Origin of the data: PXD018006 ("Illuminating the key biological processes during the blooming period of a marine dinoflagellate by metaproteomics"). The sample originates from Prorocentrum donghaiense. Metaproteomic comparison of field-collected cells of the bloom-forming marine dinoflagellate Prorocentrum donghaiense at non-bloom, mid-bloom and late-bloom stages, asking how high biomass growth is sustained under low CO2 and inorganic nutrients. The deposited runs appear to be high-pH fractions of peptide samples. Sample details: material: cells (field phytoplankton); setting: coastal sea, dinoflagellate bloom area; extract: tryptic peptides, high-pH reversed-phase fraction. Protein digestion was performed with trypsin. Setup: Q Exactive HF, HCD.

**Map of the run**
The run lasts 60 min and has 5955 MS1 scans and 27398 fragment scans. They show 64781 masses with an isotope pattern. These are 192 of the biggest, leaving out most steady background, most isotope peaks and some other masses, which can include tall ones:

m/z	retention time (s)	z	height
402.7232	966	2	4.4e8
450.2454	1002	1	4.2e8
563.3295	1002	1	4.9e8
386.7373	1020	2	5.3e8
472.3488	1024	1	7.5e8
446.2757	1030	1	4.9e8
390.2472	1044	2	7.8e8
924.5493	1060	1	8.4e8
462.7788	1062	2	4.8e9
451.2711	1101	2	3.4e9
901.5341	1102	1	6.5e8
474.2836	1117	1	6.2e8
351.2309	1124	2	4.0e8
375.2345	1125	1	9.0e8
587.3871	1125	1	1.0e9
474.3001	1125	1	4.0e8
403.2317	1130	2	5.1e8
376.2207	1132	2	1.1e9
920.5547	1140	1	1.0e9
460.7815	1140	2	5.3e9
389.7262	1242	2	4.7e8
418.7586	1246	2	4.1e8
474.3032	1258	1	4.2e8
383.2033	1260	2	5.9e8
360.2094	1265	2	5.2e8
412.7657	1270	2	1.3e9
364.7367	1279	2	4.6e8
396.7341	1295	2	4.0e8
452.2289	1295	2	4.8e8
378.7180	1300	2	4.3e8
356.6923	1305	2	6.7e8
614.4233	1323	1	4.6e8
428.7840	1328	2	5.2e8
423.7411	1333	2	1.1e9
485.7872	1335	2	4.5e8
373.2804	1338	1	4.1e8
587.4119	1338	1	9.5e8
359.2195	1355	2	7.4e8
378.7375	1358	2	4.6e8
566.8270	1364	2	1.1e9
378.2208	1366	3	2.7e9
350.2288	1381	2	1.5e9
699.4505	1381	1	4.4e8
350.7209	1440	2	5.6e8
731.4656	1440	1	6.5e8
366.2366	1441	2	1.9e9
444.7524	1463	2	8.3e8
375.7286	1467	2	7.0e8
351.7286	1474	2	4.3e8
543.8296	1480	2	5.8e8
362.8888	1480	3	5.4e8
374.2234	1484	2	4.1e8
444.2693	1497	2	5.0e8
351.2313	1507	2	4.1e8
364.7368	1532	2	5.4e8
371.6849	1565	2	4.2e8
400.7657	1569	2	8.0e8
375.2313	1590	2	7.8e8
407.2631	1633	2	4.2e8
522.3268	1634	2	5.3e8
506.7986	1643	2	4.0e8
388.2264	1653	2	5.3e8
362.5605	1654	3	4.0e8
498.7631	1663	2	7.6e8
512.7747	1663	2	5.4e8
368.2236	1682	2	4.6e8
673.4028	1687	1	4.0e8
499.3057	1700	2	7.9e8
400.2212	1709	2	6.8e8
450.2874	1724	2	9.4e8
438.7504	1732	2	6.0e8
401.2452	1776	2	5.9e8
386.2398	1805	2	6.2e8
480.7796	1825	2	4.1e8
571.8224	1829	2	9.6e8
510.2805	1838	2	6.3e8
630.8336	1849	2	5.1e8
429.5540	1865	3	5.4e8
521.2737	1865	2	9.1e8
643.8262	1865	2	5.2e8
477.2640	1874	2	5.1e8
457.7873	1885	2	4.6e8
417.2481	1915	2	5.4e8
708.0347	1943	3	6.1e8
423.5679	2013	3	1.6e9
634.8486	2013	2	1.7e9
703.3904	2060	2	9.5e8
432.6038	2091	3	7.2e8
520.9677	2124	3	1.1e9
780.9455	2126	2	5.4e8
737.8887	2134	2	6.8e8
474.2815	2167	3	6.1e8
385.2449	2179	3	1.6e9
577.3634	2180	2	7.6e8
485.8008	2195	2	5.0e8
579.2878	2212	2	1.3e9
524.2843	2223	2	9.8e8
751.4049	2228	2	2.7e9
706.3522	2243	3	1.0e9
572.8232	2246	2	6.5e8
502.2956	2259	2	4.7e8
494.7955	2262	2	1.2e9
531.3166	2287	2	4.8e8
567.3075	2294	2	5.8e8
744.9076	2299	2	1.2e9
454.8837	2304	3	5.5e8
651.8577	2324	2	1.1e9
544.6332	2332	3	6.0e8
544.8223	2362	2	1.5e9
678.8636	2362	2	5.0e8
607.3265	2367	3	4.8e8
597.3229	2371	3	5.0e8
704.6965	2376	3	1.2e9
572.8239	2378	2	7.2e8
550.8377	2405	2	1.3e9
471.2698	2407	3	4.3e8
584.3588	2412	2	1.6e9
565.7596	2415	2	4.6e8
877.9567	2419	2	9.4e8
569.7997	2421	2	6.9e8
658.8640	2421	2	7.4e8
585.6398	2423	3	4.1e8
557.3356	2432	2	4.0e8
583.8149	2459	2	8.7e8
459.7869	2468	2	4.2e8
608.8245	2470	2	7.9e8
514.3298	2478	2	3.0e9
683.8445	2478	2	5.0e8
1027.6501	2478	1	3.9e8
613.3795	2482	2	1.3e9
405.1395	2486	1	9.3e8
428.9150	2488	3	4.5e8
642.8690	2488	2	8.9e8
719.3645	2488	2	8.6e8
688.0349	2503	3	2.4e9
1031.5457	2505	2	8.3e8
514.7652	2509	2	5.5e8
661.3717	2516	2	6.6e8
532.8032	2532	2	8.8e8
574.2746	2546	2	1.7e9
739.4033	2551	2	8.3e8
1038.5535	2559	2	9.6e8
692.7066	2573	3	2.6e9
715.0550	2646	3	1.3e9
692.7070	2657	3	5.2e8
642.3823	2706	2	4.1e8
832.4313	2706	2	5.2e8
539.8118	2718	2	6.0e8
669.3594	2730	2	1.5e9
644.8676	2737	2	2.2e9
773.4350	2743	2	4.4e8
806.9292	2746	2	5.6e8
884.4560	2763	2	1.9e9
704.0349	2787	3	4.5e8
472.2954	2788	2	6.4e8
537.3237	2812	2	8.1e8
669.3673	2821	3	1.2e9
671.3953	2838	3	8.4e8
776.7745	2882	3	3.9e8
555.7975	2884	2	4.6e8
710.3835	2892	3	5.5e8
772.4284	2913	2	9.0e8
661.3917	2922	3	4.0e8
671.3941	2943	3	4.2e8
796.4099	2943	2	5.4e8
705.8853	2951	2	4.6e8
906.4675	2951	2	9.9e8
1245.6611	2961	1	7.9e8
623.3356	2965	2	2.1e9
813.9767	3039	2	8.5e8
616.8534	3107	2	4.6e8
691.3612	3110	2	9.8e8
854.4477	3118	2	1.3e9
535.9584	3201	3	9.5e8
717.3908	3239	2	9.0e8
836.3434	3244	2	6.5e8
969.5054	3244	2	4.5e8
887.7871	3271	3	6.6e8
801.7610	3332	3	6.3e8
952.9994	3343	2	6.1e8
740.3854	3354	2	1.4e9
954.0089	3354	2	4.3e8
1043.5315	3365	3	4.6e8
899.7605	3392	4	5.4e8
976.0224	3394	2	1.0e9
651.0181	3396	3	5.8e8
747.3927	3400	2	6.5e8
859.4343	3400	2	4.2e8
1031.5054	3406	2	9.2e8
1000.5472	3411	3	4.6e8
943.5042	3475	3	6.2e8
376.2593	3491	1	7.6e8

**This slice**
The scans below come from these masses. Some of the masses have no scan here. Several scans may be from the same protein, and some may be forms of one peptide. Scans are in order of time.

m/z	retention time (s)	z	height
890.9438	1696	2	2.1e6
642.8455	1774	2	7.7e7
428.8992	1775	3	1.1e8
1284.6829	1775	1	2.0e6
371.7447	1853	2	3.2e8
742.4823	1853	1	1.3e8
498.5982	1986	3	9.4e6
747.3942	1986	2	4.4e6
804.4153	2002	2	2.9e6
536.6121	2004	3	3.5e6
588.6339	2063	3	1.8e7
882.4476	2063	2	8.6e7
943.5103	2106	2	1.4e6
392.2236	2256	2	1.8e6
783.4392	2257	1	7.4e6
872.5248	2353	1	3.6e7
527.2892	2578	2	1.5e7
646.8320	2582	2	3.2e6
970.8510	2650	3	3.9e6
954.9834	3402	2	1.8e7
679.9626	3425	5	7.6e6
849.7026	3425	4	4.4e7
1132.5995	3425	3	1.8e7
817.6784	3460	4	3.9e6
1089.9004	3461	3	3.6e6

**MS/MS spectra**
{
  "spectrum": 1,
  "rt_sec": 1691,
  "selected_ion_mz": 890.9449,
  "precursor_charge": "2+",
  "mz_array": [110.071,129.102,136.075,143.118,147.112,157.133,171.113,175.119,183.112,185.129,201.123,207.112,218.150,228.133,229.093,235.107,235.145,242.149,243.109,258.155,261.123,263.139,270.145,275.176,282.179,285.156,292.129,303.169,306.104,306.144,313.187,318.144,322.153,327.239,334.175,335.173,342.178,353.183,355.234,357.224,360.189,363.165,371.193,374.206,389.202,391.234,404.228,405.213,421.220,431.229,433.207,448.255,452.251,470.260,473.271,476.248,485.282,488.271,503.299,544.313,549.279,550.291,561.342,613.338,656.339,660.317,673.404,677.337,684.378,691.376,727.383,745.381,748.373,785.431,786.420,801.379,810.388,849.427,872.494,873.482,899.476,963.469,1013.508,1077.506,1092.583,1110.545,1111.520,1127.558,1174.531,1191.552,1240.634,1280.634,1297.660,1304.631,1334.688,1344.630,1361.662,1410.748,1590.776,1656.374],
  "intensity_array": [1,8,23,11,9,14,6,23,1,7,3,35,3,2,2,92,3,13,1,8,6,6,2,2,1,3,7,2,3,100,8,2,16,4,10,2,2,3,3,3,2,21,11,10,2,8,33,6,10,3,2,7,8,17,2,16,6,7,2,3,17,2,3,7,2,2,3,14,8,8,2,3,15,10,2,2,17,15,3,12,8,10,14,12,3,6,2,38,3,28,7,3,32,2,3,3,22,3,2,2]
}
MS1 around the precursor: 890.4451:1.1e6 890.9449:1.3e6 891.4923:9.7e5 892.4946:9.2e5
Proposed peptides:
1. AYAIGINNNTAQQVM(ox)R picked at isotope +1: near certain
Fragment assignments:
mz,ion
175.119,y1
322.153,y2
421.220,y3
549.279,y4
677.337,y5
748.373,y6
849.427,y7
963.469,y8
1077.506,y9
1191.552,y10
1304.631,y11
1361.662,y12
235.107,b2
306.144,b3
476.248,b5
258.155,y2-64
357.224,y3-64
485.282,y4-64
613.338,y5-64
660.317,y5-17
684.378,y6-64
1013.508,y9-64
1127.558,y10-64
1174.531,y10-17
1240.634,y11-64
1297.660,y12-64
1344.630,y12-17
1410.748,y13-64
207.112,a2
448.255,a5
143.118,internal IG-28
157.133,internal AI-28
171.113,internal IG
185.129,internal AI
228.133,internal IN
229.093,internal NN
242.149,internal AIG
285.156,internal GIN
342.178,internal INN
355.234,internal AIGI
405.213,internal YAIG
136.075,imm. Y

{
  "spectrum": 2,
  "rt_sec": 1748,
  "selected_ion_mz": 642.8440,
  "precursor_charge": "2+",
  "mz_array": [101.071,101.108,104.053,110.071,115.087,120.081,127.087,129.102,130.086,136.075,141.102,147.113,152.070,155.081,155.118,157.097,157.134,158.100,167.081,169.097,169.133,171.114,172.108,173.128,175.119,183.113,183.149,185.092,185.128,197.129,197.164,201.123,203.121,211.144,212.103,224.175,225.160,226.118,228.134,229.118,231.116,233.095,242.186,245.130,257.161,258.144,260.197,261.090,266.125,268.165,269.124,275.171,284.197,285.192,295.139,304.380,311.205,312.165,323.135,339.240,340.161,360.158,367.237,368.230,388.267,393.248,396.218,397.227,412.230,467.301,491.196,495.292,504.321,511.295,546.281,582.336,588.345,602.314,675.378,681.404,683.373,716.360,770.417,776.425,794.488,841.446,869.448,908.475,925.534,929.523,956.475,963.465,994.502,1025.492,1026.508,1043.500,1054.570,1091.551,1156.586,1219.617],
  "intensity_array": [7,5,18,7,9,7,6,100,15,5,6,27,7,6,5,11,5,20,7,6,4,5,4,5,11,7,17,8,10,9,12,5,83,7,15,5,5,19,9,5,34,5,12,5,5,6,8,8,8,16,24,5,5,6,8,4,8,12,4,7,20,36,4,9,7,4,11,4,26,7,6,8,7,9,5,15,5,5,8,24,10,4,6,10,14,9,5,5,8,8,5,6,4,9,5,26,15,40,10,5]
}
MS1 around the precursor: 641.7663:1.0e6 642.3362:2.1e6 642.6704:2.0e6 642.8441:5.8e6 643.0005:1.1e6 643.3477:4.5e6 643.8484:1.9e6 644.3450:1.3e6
Proposed peptides:
1. MVEMIVAVHQK: near certain
Fragment assignments:
mz,ion
147.113,y1
275.171,y2
412.230,y3
511.295,y4
582.336,y5
681.404,y6
794.488,y7
925.534,y8
1054.570,y9
231.116,b2
360.158,b3
491.196,b4
129.102,y1-18
130.086,y1-17
257.161,y2-18
258.144,y2-17
203.121,a2
284.197,internal IVA
101.071,imm. Q
101.108,imm. K
104.053,imm. M
110.071,imm. H

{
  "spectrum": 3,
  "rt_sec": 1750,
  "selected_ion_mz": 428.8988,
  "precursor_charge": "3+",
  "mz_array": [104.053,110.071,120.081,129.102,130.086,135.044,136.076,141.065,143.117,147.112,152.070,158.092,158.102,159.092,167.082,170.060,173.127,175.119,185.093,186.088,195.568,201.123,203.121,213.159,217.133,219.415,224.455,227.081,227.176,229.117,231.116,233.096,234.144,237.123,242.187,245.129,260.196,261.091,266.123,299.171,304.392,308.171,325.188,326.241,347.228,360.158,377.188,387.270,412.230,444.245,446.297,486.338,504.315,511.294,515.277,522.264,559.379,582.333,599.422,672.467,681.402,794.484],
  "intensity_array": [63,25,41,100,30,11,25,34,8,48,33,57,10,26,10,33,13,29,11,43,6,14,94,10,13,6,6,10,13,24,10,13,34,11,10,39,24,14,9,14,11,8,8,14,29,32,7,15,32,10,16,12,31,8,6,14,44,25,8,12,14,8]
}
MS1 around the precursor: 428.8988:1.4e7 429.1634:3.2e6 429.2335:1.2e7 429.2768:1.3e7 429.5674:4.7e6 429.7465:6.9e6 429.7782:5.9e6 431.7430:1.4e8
Same neutral mass as scan 2, at another charge and at about the same time. The peaks in common include that scan's b2, b3, y1, y3, y4, y5, y6 and y7.
Proposed peptides:
1. MVEMIVAVHQK: near certain
Fragment assignments:
mz,ion
147.112,y1
412.230,y3
511.294,y4
582.333,y5
681.402,y6
794.484,y7
231.116,b2
360.158,b3
129.102,y1-18
130.086,y1-17
203.121,a2
308.171,internal AVH
104.053,imm. M
110.071,imm. H

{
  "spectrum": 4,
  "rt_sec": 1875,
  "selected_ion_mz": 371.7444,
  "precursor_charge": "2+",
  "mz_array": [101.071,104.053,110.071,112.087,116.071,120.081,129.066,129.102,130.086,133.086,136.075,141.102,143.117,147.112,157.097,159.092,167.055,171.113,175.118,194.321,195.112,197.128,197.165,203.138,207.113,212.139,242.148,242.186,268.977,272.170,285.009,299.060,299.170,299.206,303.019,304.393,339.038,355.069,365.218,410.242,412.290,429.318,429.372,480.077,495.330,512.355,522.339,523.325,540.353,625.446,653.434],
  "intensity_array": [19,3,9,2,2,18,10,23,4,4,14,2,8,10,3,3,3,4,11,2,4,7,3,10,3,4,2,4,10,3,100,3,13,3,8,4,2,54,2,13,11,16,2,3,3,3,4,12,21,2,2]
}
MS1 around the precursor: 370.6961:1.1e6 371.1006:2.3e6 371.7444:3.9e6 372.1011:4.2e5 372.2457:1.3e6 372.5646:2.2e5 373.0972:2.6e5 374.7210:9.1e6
Proposed peptides:
1. KLGLQIA: very likely
Fragment assignments:
mz,ion
203.138,y2
242.186,b2
299.206,b3
412.290,b4
540.353,b5
653.434,b6
522.339,b5-18
523.325,b5-17
512.355,a5
101.071,imm. Q

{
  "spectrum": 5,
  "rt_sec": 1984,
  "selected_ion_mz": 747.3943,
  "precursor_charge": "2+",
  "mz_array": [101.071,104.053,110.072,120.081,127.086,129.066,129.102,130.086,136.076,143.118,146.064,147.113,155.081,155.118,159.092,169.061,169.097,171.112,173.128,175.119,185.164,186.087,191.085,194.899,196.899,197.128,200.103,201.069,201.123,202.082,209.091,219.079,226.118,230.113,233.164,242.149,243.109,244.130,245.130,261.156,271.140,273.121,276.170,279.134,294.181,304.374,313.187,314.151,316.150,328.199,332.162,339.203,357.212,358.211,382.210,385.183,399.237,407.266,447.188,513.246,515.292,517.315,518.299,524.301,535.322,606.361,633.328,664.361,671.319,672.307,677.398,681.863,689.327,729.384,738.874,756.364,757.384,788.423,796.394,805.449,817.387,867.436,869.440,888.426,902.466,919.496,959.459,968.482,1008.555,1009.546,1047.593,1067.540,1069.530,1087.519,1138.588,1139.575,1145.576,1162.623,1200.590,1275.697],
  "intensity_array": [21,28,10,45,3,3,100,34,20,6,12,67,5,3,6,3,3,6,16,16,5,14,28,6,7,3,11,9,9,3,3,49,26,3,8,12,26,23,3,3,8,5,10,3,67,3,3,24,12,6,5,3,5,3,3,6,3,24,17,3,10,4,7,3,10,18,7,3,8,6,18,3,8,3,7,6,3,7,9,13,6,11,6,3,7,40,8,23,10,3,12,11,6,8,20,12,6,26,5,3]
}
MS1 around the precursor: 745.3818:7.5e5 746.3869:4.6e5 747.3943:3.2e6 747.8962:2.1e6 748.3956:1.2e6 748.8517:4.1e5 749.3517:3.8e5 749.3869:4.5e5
Proposed peptides:
1. MSIDKNQAAQLFK: near certain
Fragment assignments:
mz,ion
147.113,y1
294.181,y2
407.266,y3
535.322,y4
606.361,y5
677.398,y6
339.203,y6^2
805.449,y7
919.496,y8
1047.593,y9
524.301,y9^2
1162.623,y10
1275.697,y11
681.863,y12^2
219.079,b2
332.162,b3
447.188,b4
689.327,b6
817.387,b7
888.426,b8
959.459,b9
1087.519,b10
1200.590,b11
129.102,y1-18
130.086,y1-17
276.170,y2-18
517.315,y4-18
518.299,y4-17
788.423,y7-17
902.466,y8-17
201.069,b2-18
314.151,b3-18
671.319,b6-18
672.307,b6-17
191.085,a2
738.874,precursor-17^2
173.128,internal SI-28
200.103,internal QA
201.123,internal SI
242.149,internal QL
243.109,internal NQ
244.130,internal DK
271.140,internal QAA
313.187,internal AQL
316.150,internal SID
357.212,internal IDK
385.183,internal NQAA
101.071,imm. Q
104.053,imm. M
120.081,imm. F

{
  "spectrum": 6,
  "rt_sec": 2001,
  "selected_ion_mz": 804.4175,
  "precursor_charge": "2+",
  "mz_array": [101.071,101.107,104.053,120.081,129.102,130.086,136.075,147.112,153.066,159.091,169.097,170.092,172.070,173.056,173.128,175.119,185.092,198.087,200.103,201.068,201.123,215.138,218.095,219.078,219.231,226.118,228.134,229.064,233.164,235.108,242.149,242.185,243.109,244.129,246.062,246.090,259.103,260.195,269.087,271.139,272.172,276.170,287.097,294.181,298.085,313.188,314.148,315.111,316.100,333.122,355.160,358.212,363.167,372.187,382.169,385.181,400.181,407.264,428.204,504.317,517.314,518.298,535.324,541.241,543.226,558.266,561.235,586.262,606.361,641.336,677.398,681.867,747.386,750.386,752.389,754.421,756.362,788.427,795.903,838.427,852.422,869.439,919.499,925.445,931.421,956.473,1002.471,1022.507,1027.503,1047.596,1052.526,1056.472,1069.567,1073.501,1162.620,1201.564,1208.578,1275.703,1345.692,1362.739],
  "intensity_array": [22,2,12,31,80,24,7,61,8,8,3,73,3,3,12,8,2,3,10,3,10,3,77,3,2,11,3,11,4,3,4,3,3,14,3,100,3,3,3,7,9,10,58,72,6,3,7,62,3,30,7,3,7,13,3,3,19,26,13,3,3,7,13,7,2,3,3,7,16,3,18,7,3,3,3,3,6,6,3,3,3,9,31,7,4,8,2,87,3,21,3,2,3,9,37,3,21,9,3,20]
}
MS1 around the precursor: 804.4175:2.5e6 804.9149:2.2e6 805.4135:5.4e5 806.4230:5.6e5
Compared with scan 5, this peptide measures about 114.05 Da heavier. The peaks in common include that scan's y4, y5, y6, y8, y9, y10, y11 and y12^2. Shifted by that mass: that scan's b2 to 333.122 (b3 here), b4 to 561.235 (b5 here), b7 to 931.421 (b8 here), b8 to 1002.471 (b9 here), b9 to 1073.501 (b10 here).
Proposed peptides:
1. NMSIDKNQAAQLFK: near certain
Fragment assignments:
mz,ion
147.112,y1
294.181,y2
407.264,y3
535.324,y4
606.361,y5
677.398,y6
919.499,y8
1047.596,y9
1162.620,y10
1275.703,y11
1362.739,y12
681.867,y12^2
747.386,y13^2
246.090,b2
333.122,b3
561.235,b5
931.421,b8
1002.471,b9
1073.501,b10
1201.564,b11
129.102,y1-18
130.086,y1-17
276.170,y2-18
517.314,y4-18
518.298,y4-17
788.427,y7-17
229.064,b2-17
315.111,b3-18
316.100,b3-17
543.226,b5-18
1056.472,b10-17
218.095,a2
795.903,precursor-17^2
173.128,internal SI-28
200.103,internal QA
201.068,internal MS-18
201.123,internal SI
219.078,internal MS
242.149,internal QL
243.109,internal NQ
244.129,internal DK
271.139,internal QAA
313.188,internal AQL
385.181,internal NQAA
101.071,imm. Q
101.107,imm. K
104.053,imm. M
120.081,imm. F

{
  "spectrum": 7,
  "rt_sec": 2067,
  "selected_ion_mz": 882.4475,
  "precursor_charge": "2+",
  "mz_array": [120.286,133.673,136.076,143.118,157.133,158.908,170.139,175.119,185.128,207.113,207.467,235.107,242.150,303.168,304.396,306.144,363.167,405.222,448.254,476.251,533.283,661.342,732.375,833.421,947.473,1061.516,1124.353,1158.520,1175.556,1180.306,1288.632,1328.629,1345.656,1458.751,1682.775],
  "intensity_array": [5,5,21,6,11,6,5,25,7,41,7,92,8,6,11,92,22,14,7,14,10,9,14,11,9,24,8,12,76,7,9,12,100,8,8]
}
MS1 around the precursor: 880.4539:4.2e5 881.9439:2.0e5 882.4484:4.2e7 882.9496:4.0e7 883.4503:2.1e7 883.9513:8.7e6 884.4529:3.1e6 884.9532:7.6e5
Proposed peptides:
1. AYAIGINNNTAQQVMR: near certain
Fragment assignments:
mz,ion
175.119,y1
405.222,y3
533.283,y4
661.342,y5
732.375,y6
833.421,y7
947.473,y8
1061.516,y9
1175.556,y10
1288.632,y11
1345.656,y12
235.107,b2
306.144,b3
476.251,b5
1458.751,b14
1158.520,y10-17
1328.629,y12-17
207.113,a2
448.254,a5
157.133,internal AI-28
185.128,internal AI
242.150,internal AIG
136.076,imm. Y

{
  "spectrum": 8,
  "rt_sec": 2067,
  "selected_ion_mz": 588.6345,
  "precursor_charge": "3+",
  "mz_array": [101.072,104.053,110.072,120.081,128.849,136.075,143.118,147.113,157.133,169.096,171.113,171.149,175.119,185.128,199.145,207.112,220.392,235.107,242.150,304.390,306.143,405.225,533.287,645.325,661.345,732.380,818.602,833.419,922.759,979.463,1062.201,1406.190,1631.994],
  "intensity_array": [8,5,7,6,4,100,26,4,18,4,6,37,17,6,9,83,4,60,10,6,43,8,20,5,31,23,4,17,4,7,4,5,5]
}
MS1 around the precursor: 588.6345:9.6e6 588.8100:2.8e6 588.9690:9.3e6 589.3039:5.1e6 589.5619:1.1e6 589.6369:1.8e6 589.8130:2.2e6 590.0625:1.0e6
Same neutral mass as scan 7, at another charge and at about the same time. Shared peaks include that scan's b2, b3, y1, y3, y4, y5, y6 and y7.
Proposed peptides:
1. AYAIGINNNTAQQVMR: near certain
Fragment assignments:
mz,ion
175.119,y1
405.225,y3
533.287,y4
661.345,y5
732.380,y6
833.419,y7
235.107,b2
306.143,b3
207.112,a2
143.118,internal IG-28
157.133,internal AI-28
171.113,internal IG
185.128,internal AI
242.150,internal AIG
101.072,imm. Q
104.053,imm. M
136.075,imm. Y

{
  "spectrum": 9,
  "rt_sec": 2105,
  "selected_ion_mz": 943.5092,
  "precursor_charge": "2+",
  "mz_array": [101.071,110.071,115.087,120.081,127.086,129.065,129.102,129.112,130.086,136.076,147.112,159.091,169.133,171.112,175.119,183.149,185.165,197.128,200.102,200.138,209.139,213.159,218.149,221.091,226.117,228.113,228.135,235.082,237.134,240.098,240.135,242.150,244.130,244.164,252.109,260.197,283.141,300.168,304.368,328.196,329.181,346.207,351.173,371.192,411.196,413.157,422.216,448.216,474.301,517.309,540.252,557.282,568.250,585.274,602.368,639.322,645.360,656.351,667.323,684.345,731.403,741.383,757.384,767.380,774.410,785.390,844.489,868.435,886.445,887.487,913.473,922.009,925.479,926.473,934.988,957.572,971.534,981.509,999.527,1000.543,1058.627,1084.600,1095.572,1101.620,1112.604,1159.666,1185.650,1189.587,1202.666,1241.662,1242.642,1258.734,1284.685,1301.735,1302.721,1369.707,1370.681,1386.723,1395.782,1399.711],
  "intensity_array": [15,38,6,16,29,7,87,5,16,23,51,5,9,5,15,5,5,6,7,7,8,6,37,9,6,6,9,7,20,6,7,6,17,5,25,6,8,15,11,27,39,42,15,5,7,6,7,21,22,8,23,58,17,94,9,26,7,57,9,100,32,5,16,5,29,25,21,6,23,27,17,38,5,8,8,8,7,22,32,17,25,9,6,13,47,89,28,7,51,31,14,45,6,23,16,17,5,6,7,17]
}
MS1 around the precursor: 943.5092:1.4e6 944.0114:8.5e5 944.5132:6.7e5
Proposed peptides:
1. YGLNHVTTLIEQK(carb)QAK: very likely
Fragment assignments:
mz,ion
147.112,y1
218.149,y2
346.207,y3
517.309,y4
645.360,y5
774.410,y6
887.487,y7
1101.620,y9
1202.666,y10
1301.735,y11
221.091,b2
448.216,b4
585.274,b5
684.345,b6
785.390,b7
886.445,b8
999.527,b9
1112.604,b10
1241.662,b11
1369.707,b12
129.102,y1-18
130.086,y1-17
200.138,y2-18
328.196,y3-18
329.181,y3-17
757.384,y6-17
1084.600,y9-17
1185.650,y10-17
568.250,b5-17
667.323,b6-17
767.380,b7-18
868.435,b8-18
981.509,b9-18
1095.572,b10-17
557.282,a5
656.351,a6
934.988,precursor-17^2
171.112,internal GL
200.102,internal QA
209.139,internal HV-28
228.135,internal LN
237.134,internal HV
252.109,internal NH
300.168,internal QK(carb)
351.173,internal NHV
371.192,internal IEQ
422.216,internal GLNH
101.071,imm. Q
110.071,imm. H
136.076,imm. Y

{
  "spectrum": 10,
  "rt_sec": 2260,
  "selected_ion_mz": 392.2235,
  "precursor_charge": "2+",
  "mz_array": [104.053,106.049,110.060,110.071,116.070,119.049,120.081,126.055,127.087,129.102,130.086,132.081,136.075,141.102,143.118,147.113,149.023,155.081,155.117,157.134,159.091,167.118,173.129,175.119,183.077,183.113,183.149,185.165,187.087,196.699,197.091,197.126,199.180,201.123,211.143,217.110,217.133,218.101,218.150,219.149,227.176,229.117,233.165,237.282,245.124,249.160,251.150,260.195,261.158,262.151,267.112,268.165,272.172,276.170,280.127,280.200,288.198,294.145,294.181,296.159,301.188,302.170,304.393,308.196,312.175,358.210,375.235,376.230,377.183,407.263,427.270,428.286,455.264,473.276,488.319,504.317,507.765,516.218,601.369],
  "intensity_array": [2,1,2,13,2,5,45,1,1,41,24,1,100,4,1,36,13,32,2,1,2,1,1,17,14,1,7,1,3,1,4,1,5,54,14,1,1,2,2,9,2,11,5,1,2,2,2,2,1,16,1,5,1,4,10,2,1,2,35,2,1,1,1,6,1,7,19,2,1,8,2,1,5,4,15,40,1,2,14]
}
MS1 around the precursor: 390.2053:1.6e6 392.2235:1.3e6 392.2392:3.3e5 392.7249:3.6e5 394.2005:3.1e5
Proposed peptides:
1. (pyro)-QAPPLFK: near certain
Fragment assignments:
mz,ion
147.113,y1
294.181,y2
407.263,y3
504.317,y4
601.369,y5
301.188,y5^2
183.077,b2
280.127,b3
377.183,b4
129.102,y1-18
130.086,y1-17
276.170,y2-18
155.081,a2
308.196,internal PPL
358.210,internal PLF
455.264,internal PPLF
120.081,imm. F

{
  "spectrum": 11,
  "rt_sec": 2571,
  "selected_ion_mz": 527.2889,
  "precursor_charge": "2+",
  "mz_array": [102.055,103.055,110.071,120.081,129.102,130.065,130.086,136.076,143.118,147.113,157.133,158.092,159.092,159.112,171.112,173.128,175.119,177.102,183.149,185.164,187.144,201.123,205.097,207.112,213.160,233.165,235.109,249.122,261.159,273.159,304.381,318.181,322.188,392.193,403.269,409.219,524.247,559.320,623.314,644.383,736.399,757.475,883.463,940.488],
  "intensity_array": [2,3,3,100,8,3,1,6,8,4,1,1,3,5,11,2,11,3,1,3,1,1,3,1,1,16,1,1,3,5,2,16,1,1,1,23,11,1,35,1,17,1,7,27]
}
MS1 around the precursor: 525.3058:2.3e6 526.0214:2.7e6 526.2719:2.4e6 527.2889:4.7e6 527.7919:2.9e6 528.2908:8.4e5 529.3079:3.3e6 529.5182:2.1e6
Proposed peptides:
1. IGFIVDSFR: near certain
Fragment assignments:
mz,ion
175.119,y1
322.188,y2
409.219,y3
524.247,y4
623.314,y5
736.399,y6
883.463,y7
940.488,y8
171.112,b2
318.181,b3
158.092,y1-17
392.193,y3-17
143.118,a2
177.102,internal GF-28
185.164,internal IV-28
205.097,internal GF
207.112,internal SF-28
213.160,internal IV
233.165,internal FI-28
235.109,internal SF
261.159,internal FI
120.081,imm. F

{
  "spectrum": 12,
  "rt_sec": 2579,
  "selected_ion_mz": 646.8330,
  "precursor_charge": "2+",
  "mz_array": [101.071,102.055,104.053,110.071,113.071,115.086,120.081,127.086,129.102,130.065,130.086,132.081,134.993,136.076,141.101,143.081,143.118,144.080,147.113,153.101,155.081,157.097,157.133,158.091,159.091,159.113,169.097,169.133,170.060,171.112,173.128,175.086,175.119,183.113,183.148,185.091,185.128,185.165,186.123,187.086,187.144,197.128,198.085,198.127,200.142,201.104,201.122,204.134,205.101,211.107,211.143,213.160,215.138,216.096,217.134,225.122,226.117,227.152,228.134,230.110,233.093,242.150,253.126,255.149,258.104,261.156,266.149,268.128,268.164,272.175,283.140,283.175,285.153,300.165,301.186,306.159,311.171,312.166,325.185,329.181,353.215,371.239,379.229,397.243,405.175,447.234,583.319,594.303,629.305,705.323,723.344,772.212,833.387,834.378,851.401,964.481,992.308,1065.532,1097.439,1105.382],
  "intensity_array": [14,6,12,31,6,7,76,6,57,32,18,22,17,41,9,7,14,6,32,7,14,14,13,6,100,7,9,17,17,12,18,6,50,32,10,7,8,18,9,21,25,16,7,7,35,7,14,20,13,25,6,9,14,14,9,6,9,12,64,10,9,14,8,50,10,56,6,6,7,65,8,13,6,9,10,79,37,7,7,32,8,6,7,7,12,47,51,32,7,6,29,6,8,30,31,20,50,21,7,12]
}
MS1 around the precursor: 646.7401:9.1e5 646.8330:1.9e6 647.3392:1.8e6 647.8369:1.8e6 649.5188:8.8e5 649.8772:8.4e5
Proposed peptides:
1. LNTLQEFWGGK: near certain
Fragment assignments:
mz,ion
147.113,y1
204.134,y2
261.156,y3
447.234,y4
594.303,y5
723.344,y6
851.401,y7
964.481,y8
1065.532,y9
228.134,b2
329.181,b3
129.102,y1-18
130.086,y1-17
186.123,y2-18
833.387,y7-18
834.378,y7-17
211.107,b2-17
311.171,b3-18
200.142,a2
301.186,a3
405.175,internal QEF
101.071,imm. Q
102.055,imm. E
120.081,imm. F
159.091,imm. W

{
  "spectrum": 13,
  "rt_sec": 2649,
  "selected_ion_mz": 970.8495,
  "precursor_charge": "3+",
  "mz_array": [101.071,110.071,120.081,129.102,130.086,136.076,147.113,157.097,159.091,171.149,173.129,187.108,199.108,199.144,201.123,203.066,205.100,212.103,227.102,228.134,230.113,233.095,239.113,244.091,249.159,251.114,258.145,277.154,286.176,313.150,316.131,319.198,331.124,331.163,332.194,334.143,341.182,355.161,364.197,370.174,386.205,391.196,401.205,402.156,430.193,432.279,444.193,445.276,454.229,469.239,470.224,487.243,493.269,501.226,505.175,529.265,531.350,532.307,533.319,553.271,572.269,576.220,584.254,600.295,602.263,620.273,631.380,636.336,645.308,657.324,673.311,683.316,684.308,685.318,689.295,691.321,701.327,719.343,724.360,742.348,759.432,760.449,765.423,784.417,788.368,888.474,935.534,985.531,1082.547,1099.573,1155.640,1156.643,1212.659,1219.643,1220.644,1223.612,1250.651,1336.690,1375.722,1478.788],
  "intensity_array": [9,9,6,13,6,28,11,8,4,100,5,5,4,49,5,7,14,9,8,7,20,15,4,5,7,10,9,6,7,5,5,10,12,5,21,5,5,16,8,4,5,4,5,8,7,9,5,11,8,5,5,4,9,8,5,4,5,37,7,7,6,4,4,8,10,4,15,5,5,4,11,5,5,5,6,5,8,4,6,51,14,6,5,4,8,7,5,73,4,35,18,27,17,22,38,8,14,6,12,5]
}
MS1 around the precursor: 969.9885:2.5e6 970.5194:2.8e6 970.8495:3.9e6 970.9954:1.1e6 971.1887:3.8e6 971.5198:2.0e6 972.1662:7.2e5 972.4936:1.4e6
Proposed peptides:
1. VVSDQAGLLVHTSNLYLNPEQVSLGQK picked at isotope +1: very likely
Fragment assignments:
mz,ion
147.113,y1
332.194,y3
445.276,y4
532.307,y5
631.380,y6
759.432,y7
888.474,y8
985.531,y9
493.269,y9^2
1099.573,y10
1212.659,y11
1375.722,y12
1155.640,y21^2
199.144,b2
286.176,b3
401.205,b4
529.265,b5
600.295,b6
657.324,b7
1220.644,b12
129.102,y1-18
130.086,y1-17
258.145,y2-17
1082.547,y10-17
171.149,a2
173.129,internal SL-28
187.108,internal VS
199.108,internal PE-28
201.123,internal SL
203.066,internal SD
212.103,internal NP
227.102,internal PE
228.134,internal NL
239.113,internal HT
244.091,internal DQ
249.159,internal LY-28
277.154,internal LY
331.124,internal SDQ
355.161,internal PEQ
386.205,internal SLGQ
391.196,internal NLY
430.193,internal VSDQ
454.229,internal LNPE
101.071,imm. Q
110.071,imm. H
136.076,imm. Y

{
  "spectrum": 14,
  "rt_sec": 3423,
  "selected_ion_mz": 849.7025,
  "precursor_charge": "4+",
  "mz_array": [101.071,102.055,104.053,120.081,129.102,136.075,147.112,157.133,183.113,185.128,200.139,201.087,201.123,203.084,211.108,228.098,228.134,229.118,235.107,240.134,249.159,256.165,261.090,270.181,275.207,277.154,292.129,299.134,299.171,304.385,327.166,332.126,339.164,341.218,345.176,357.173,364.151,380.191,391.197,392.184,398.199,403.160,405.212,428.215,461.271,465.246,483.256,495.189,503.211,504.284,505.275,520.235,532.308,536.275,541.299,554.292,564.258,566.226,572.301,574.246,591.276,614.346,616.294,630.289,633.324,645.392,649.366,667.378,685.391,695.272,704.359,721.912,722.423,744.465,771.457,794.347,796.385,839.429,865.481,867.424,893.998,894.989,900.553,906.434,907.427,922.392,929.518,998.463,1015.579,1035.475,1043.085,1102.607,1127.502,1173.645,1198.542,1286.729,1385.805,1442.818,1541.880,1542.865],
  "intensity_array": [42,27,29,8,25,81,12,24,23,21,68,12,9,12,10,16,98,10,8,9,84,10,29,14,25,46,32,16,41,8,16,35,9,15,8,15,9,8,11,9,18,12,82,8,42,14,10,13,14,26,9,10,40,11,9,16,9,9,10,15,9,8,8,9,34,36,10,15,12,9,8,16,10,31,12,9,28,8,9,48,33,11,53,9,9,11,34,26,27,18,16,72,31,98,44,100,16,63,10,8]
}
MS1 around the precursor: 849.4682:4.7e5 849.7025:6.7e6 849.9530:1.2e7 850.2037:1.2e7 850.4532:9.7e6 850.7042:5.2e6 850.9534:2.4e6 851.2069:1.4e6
Proposed peptides:
1. LYQVEYAM(ox)EAINLAGSTVGVLAADGVVLAGEKK: very likely
Fragment assignments:
mz,ion
147.112,y1
275.207,y2
461.271,y4
532.308,y5
645.392,y6
744.465,y7
900.553,y9
1015.579,y10
277.154,b2
405.212,b3
504.284,b4
633.324,b5
796.385,b6
867.424,b7
129.102,y1-18
616.294,b5-17
249.159,a2
839.429,a7
256.165,internal VGV
270.181,internal GVL
299.171,internal AIN
341.218,internal INL
345.176,internal GSTV
364.151,internal EYA
391.197,internal YQV
392.184,internal VEY
428.215,internal EAIN
101.071,imm. Q
102.055,imm. E
104.053,imm. M
136.075,imm. Y

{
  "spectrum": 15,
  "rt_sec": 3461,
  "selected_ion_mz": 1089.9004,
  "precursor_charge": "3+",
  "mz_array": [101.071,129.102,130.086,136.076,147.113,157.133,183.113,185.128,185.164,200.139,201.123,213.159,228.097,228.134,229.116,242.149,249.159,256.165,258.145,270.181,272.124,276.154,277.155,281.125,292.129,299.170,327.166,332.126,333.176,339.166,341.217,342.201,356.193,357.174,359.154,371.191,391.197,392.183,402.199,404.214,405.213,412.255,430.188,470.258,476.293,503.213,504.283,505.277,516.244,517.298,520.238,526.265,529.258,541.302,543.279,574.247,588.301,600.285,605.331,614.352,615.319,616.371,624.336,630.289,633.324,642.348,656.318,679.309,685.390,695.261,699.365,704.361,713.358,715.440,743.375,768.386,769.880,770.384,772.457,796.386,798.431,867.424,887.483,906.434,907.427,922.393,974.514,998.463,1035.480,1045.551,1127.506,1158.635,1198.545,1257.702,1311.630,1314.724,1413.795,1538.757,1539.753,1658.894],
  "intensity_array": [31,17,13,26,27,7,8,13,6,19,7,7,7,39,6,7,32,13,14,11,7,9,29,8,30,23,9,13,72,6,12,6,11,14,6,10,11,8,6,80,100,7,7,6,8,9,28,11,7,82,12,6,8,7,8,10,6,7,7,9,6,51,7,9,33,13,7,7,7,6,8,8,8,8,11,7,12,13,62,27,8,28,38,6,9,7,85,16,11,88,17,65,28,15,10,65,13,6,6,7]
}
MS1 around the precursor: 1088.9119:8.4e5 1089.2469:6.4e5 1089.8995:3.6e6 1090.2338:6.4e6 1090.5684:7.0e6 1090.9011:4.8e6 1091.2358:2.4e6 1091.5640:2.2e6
Compared with scan 14, this peptide measures about 128.10 Da lighter. Shared peaks include scan 14's b2, b3, b4, b5, b6, b7 and y1. Shifted by that mass: scan 14's y4 to 333.176 (y3 here), y5 to 404.214 (y4 here), y6 to 517.298 (y5 here), y7 to 616.371 (y6 here), y9 to 772.457 (y8 here).
Proposed peptides:
1. LYQVEYAM(ox)EAINLAGSTVGVLAADGVVLAGEK: very likely
Fragment assignments:
mz,ion
147.113,y1
276.154,y2
333.176,y3
404.214,y4
517.298,y5
616.371,y6
715.440,y7
772.457,y8
887.483,y9
277.155,b2
405.213,b3
504.283,b4
633.324,b5
796.386,b6
867.424,b7
129.102,y1-18
130.086,y1-17
258.145,y2-18
615.319,b5-18
249.159,a2
605.331,a5
157.133,internal AI-28
183.113,internal TV-18
185.128,internal AI
185.164,internal VL-28
200.139,internal QV-28
201.123,internal TV
213.159,internal VL
228.134,internal QV
229.116,internal VE
242.149,internal LAG
256.165,internal VGV
270.181,internal GVL
272.124,internal DGV
292.129,internal YQ
299.170,internal AIN
339.166,internal QVE-18
341.217,internal INL
356.193,internal NLAG
357.174,internal QVE
371.191,internal LAAD
391.197,internal YQV
392.183,internal VEY
412.255,internal AINL
520.238,internal YQVE
101.071,imm. Q
136.076,imm. Y

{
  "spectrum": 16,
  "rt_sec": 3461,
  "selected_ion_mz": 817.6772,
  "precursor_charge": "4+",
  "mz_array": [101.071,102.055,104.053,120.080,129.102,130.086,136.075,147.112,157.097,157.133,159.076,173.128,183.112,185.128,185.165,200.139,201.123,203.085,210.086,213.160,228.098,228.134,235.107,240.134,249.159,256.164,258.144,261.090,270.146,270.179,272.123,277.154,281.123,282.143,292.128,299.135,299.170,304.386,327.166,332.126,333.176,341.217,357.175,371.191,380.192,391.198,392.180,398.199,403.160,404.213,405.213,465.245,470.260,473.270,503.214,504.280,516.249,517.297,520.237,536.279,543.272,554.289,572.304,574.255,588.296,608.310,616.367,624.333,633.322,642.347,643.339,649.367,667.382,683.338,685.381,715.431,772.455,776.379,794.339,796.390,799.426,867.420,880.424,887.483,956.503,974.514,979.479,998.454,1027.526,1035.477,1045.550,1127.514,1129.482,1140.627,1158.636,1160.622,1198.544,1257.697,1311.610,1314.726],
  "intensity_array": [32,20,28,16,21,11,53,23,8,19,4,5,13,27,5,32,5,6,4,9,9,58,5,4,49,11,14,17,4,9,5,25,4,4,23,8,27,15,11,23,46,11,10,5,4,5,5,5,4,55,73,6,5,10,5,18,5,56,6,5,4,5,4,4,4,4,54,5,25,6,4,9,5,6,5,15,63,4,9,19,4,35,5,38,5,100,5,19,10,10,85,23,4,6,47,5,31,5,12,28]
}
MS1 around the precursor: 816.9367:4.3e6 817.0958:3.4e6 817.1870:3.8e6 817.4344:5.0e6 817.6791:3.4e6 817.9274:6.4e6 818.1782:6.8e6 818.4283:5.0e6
Same neutral mass as scan 15, in a different charge state and at about the same time. The peaks in common include scan 15's y1, y3, y4, y5, y6, y7, y8 and y9.
Proposed peptides:
1. LYQVEYAM(ox)EAINLAGSTVGVLAADGVVLAGEK: very likely
Fragment assignments:
mz,ion
147.112,y1
333.176,y3
404.213,y4
517.297,y5
616.367,y6
715.431,y7
772.455,y8
887.483,y9
277.154,b2
405.213,b3
504.280,b4
633.322,b5
796.390,b6
867.420,b7
129.102,y1-18
130.086,y1-17
258.144,y2-18
249.159,a2
157.097,internal VG
157.133,internal AI-28
173.128,internal TV-28
183.112,internal TV-18
185.128,internal AI
185.165,internal VL-28
200.139,internal QV-28
201.123,internal TV
213.160,internal VL
228.134,internal QV
235.107,internal YA
256.164,internal VGV
270.179,internal GVL
272.123,internal DGV
292.128,internal YQ
299.170,internal AIN
341.217,internal INL
357.175,internal QVE
371.191,internal LAAD
391.198,internal YQV
392.180,internal VEY
520.237,internal YQVE
101.071,imm. Q
102.055,imm. E
104.053,imm. M
136.075,imm. Y

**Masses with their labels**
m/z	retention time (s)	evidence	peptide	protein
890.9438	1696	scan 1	AYAIGINNNTAQQVM(ox)R picked at isotope +1	Proteasome subunit alpha type (A0ABN9XD43)
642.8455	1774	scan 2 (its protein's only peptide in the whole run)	MVEMIVAVHQK	Signal recognition particle subunit SRP72 (A0ABN9Y7X1) (rests on one peptide)
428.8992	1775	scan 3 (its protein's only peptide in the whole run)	MVEMIVAVHQK	Signal recognition particle subunit SRP72 (A0ABN9Y7X1) (rests on one peptide)
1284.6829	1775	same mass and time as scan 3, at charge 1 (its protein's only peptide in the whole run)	MVEMIVAVHQK	Signal recognition particle subunit SRP72 (A0ABN9Y7X1) (rests on one peptide)
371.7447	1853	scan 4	KLGLQIA	60S ribosomal protein L7a (A0ABN9XV50)
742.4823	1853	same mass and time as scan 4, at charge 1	KLGLQIA	60S ribosomal protein L7a (A0ABN9XV50)
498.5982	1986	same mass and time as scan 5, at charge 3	MSIDKNQAAQLFK	a variant or close relative of 60S ribosomal protein L7a (A0ABN9XV50)
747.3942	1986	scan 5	MSIDKNQAAQLFK	a variant or close relative of 60S ribosomal protein L7a (A0ABN9XV50)
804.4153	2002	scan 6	NMSIDKNQAAQLFK	a variant or close relative of 60S ribosomal protein L7a (A0ABN9XV50)
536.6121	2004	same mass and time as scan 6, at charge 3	NMSIDKNQAAQLFK	a variant or close relative of 60S ribosomal protein L7a (A0ABN9XV50)
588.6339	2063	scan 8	AYAIGINNNTAQQVMR	Proteasome subunit alpha type (A0ABN9XD43)
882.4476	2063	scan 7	AYAIGINNNTAQQVMR	Proteasome subunit alpha type (A0ABN9XD43)
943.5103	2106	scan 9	YGLNHVTTLIEQK(carb)QAK	60S ribosomal protein L7a (A0ABN9XV50)
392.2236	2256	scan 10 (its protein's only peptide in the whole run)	(pyro)-QAPPLFK	Uncharacterized protein (A0ABN9T6X9) (rests on one peptide)
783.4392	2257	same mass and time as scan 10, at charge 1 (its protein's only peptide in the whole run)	(pyro)-QAPPLFK	Uncharacterized protein (A0ABN9T6X9) (rests on one peptide)
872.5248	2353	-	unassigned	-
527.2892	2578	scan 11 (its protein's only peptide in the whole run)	IGFIVDSFR	PUM-HD domain-containing protein (A0ABN9RJS2) (rests on one peptide)
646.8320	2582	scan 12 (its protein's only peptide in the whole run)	LNTLQEFWGGK	Uncharacterized protein (A0ABN9T2R6) (rests on one peptide)
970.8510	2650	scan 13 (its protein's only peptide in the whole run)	VVSDQAGLLVHTSNLYLNPEQVSLGQK picked at isotope +1	Acetylornithine transaminase (A0ABN9XTD4) (rests on one peptide)
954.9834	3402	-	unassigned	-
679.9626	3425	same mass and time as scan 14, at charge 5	LYQVEYAM(ox)EAINLAGSTVGVLAADGVVLAGEKK	Proteasome subunit alpha type (A0ABN9XD43)
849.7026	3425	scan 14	LYQVEYAM(ox)EAINLAGSTVGVLAADGVVLAGEKK	Proteasome subunit alpha type (A0ABN9XD43)
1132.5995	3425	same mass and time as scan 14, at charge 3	LYQVEYAM(ox)EAINLAGSTVGVLAADGVVLAGEKK	Proteasome subunit alpha type (A0ABN9XD43)
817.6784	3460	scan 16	LYQVEYAM(ox)EAINLAGSTVGVLAADGVVLAGEK	Proteasome subunit alpha type (A0ABN9XD43)
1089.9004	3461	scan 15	LYQVEYAM(ox)EAINLAGSTVGVLAADGVVLAGEK	Proteasome subunit alpha type (A0ABN9XD43)

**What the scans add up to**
- Scans 1, 7, 8, 14, 15 and 16: 3 peptides of Proteasome subunit alpha type (PCOR1329_LOCUS74606, A0ABN9XD43, Prorocentrum cordatum). These scans cover residues 57-89 and 200-215 of its 290 residues.
- Scans 4, 5, 6 and 9: 4 peptides of 60S ribosomal protein L7a (PCOR1329_LOCUS79652, A0ABN9XV50, Prorocentrum cordatum) or of its close relatives.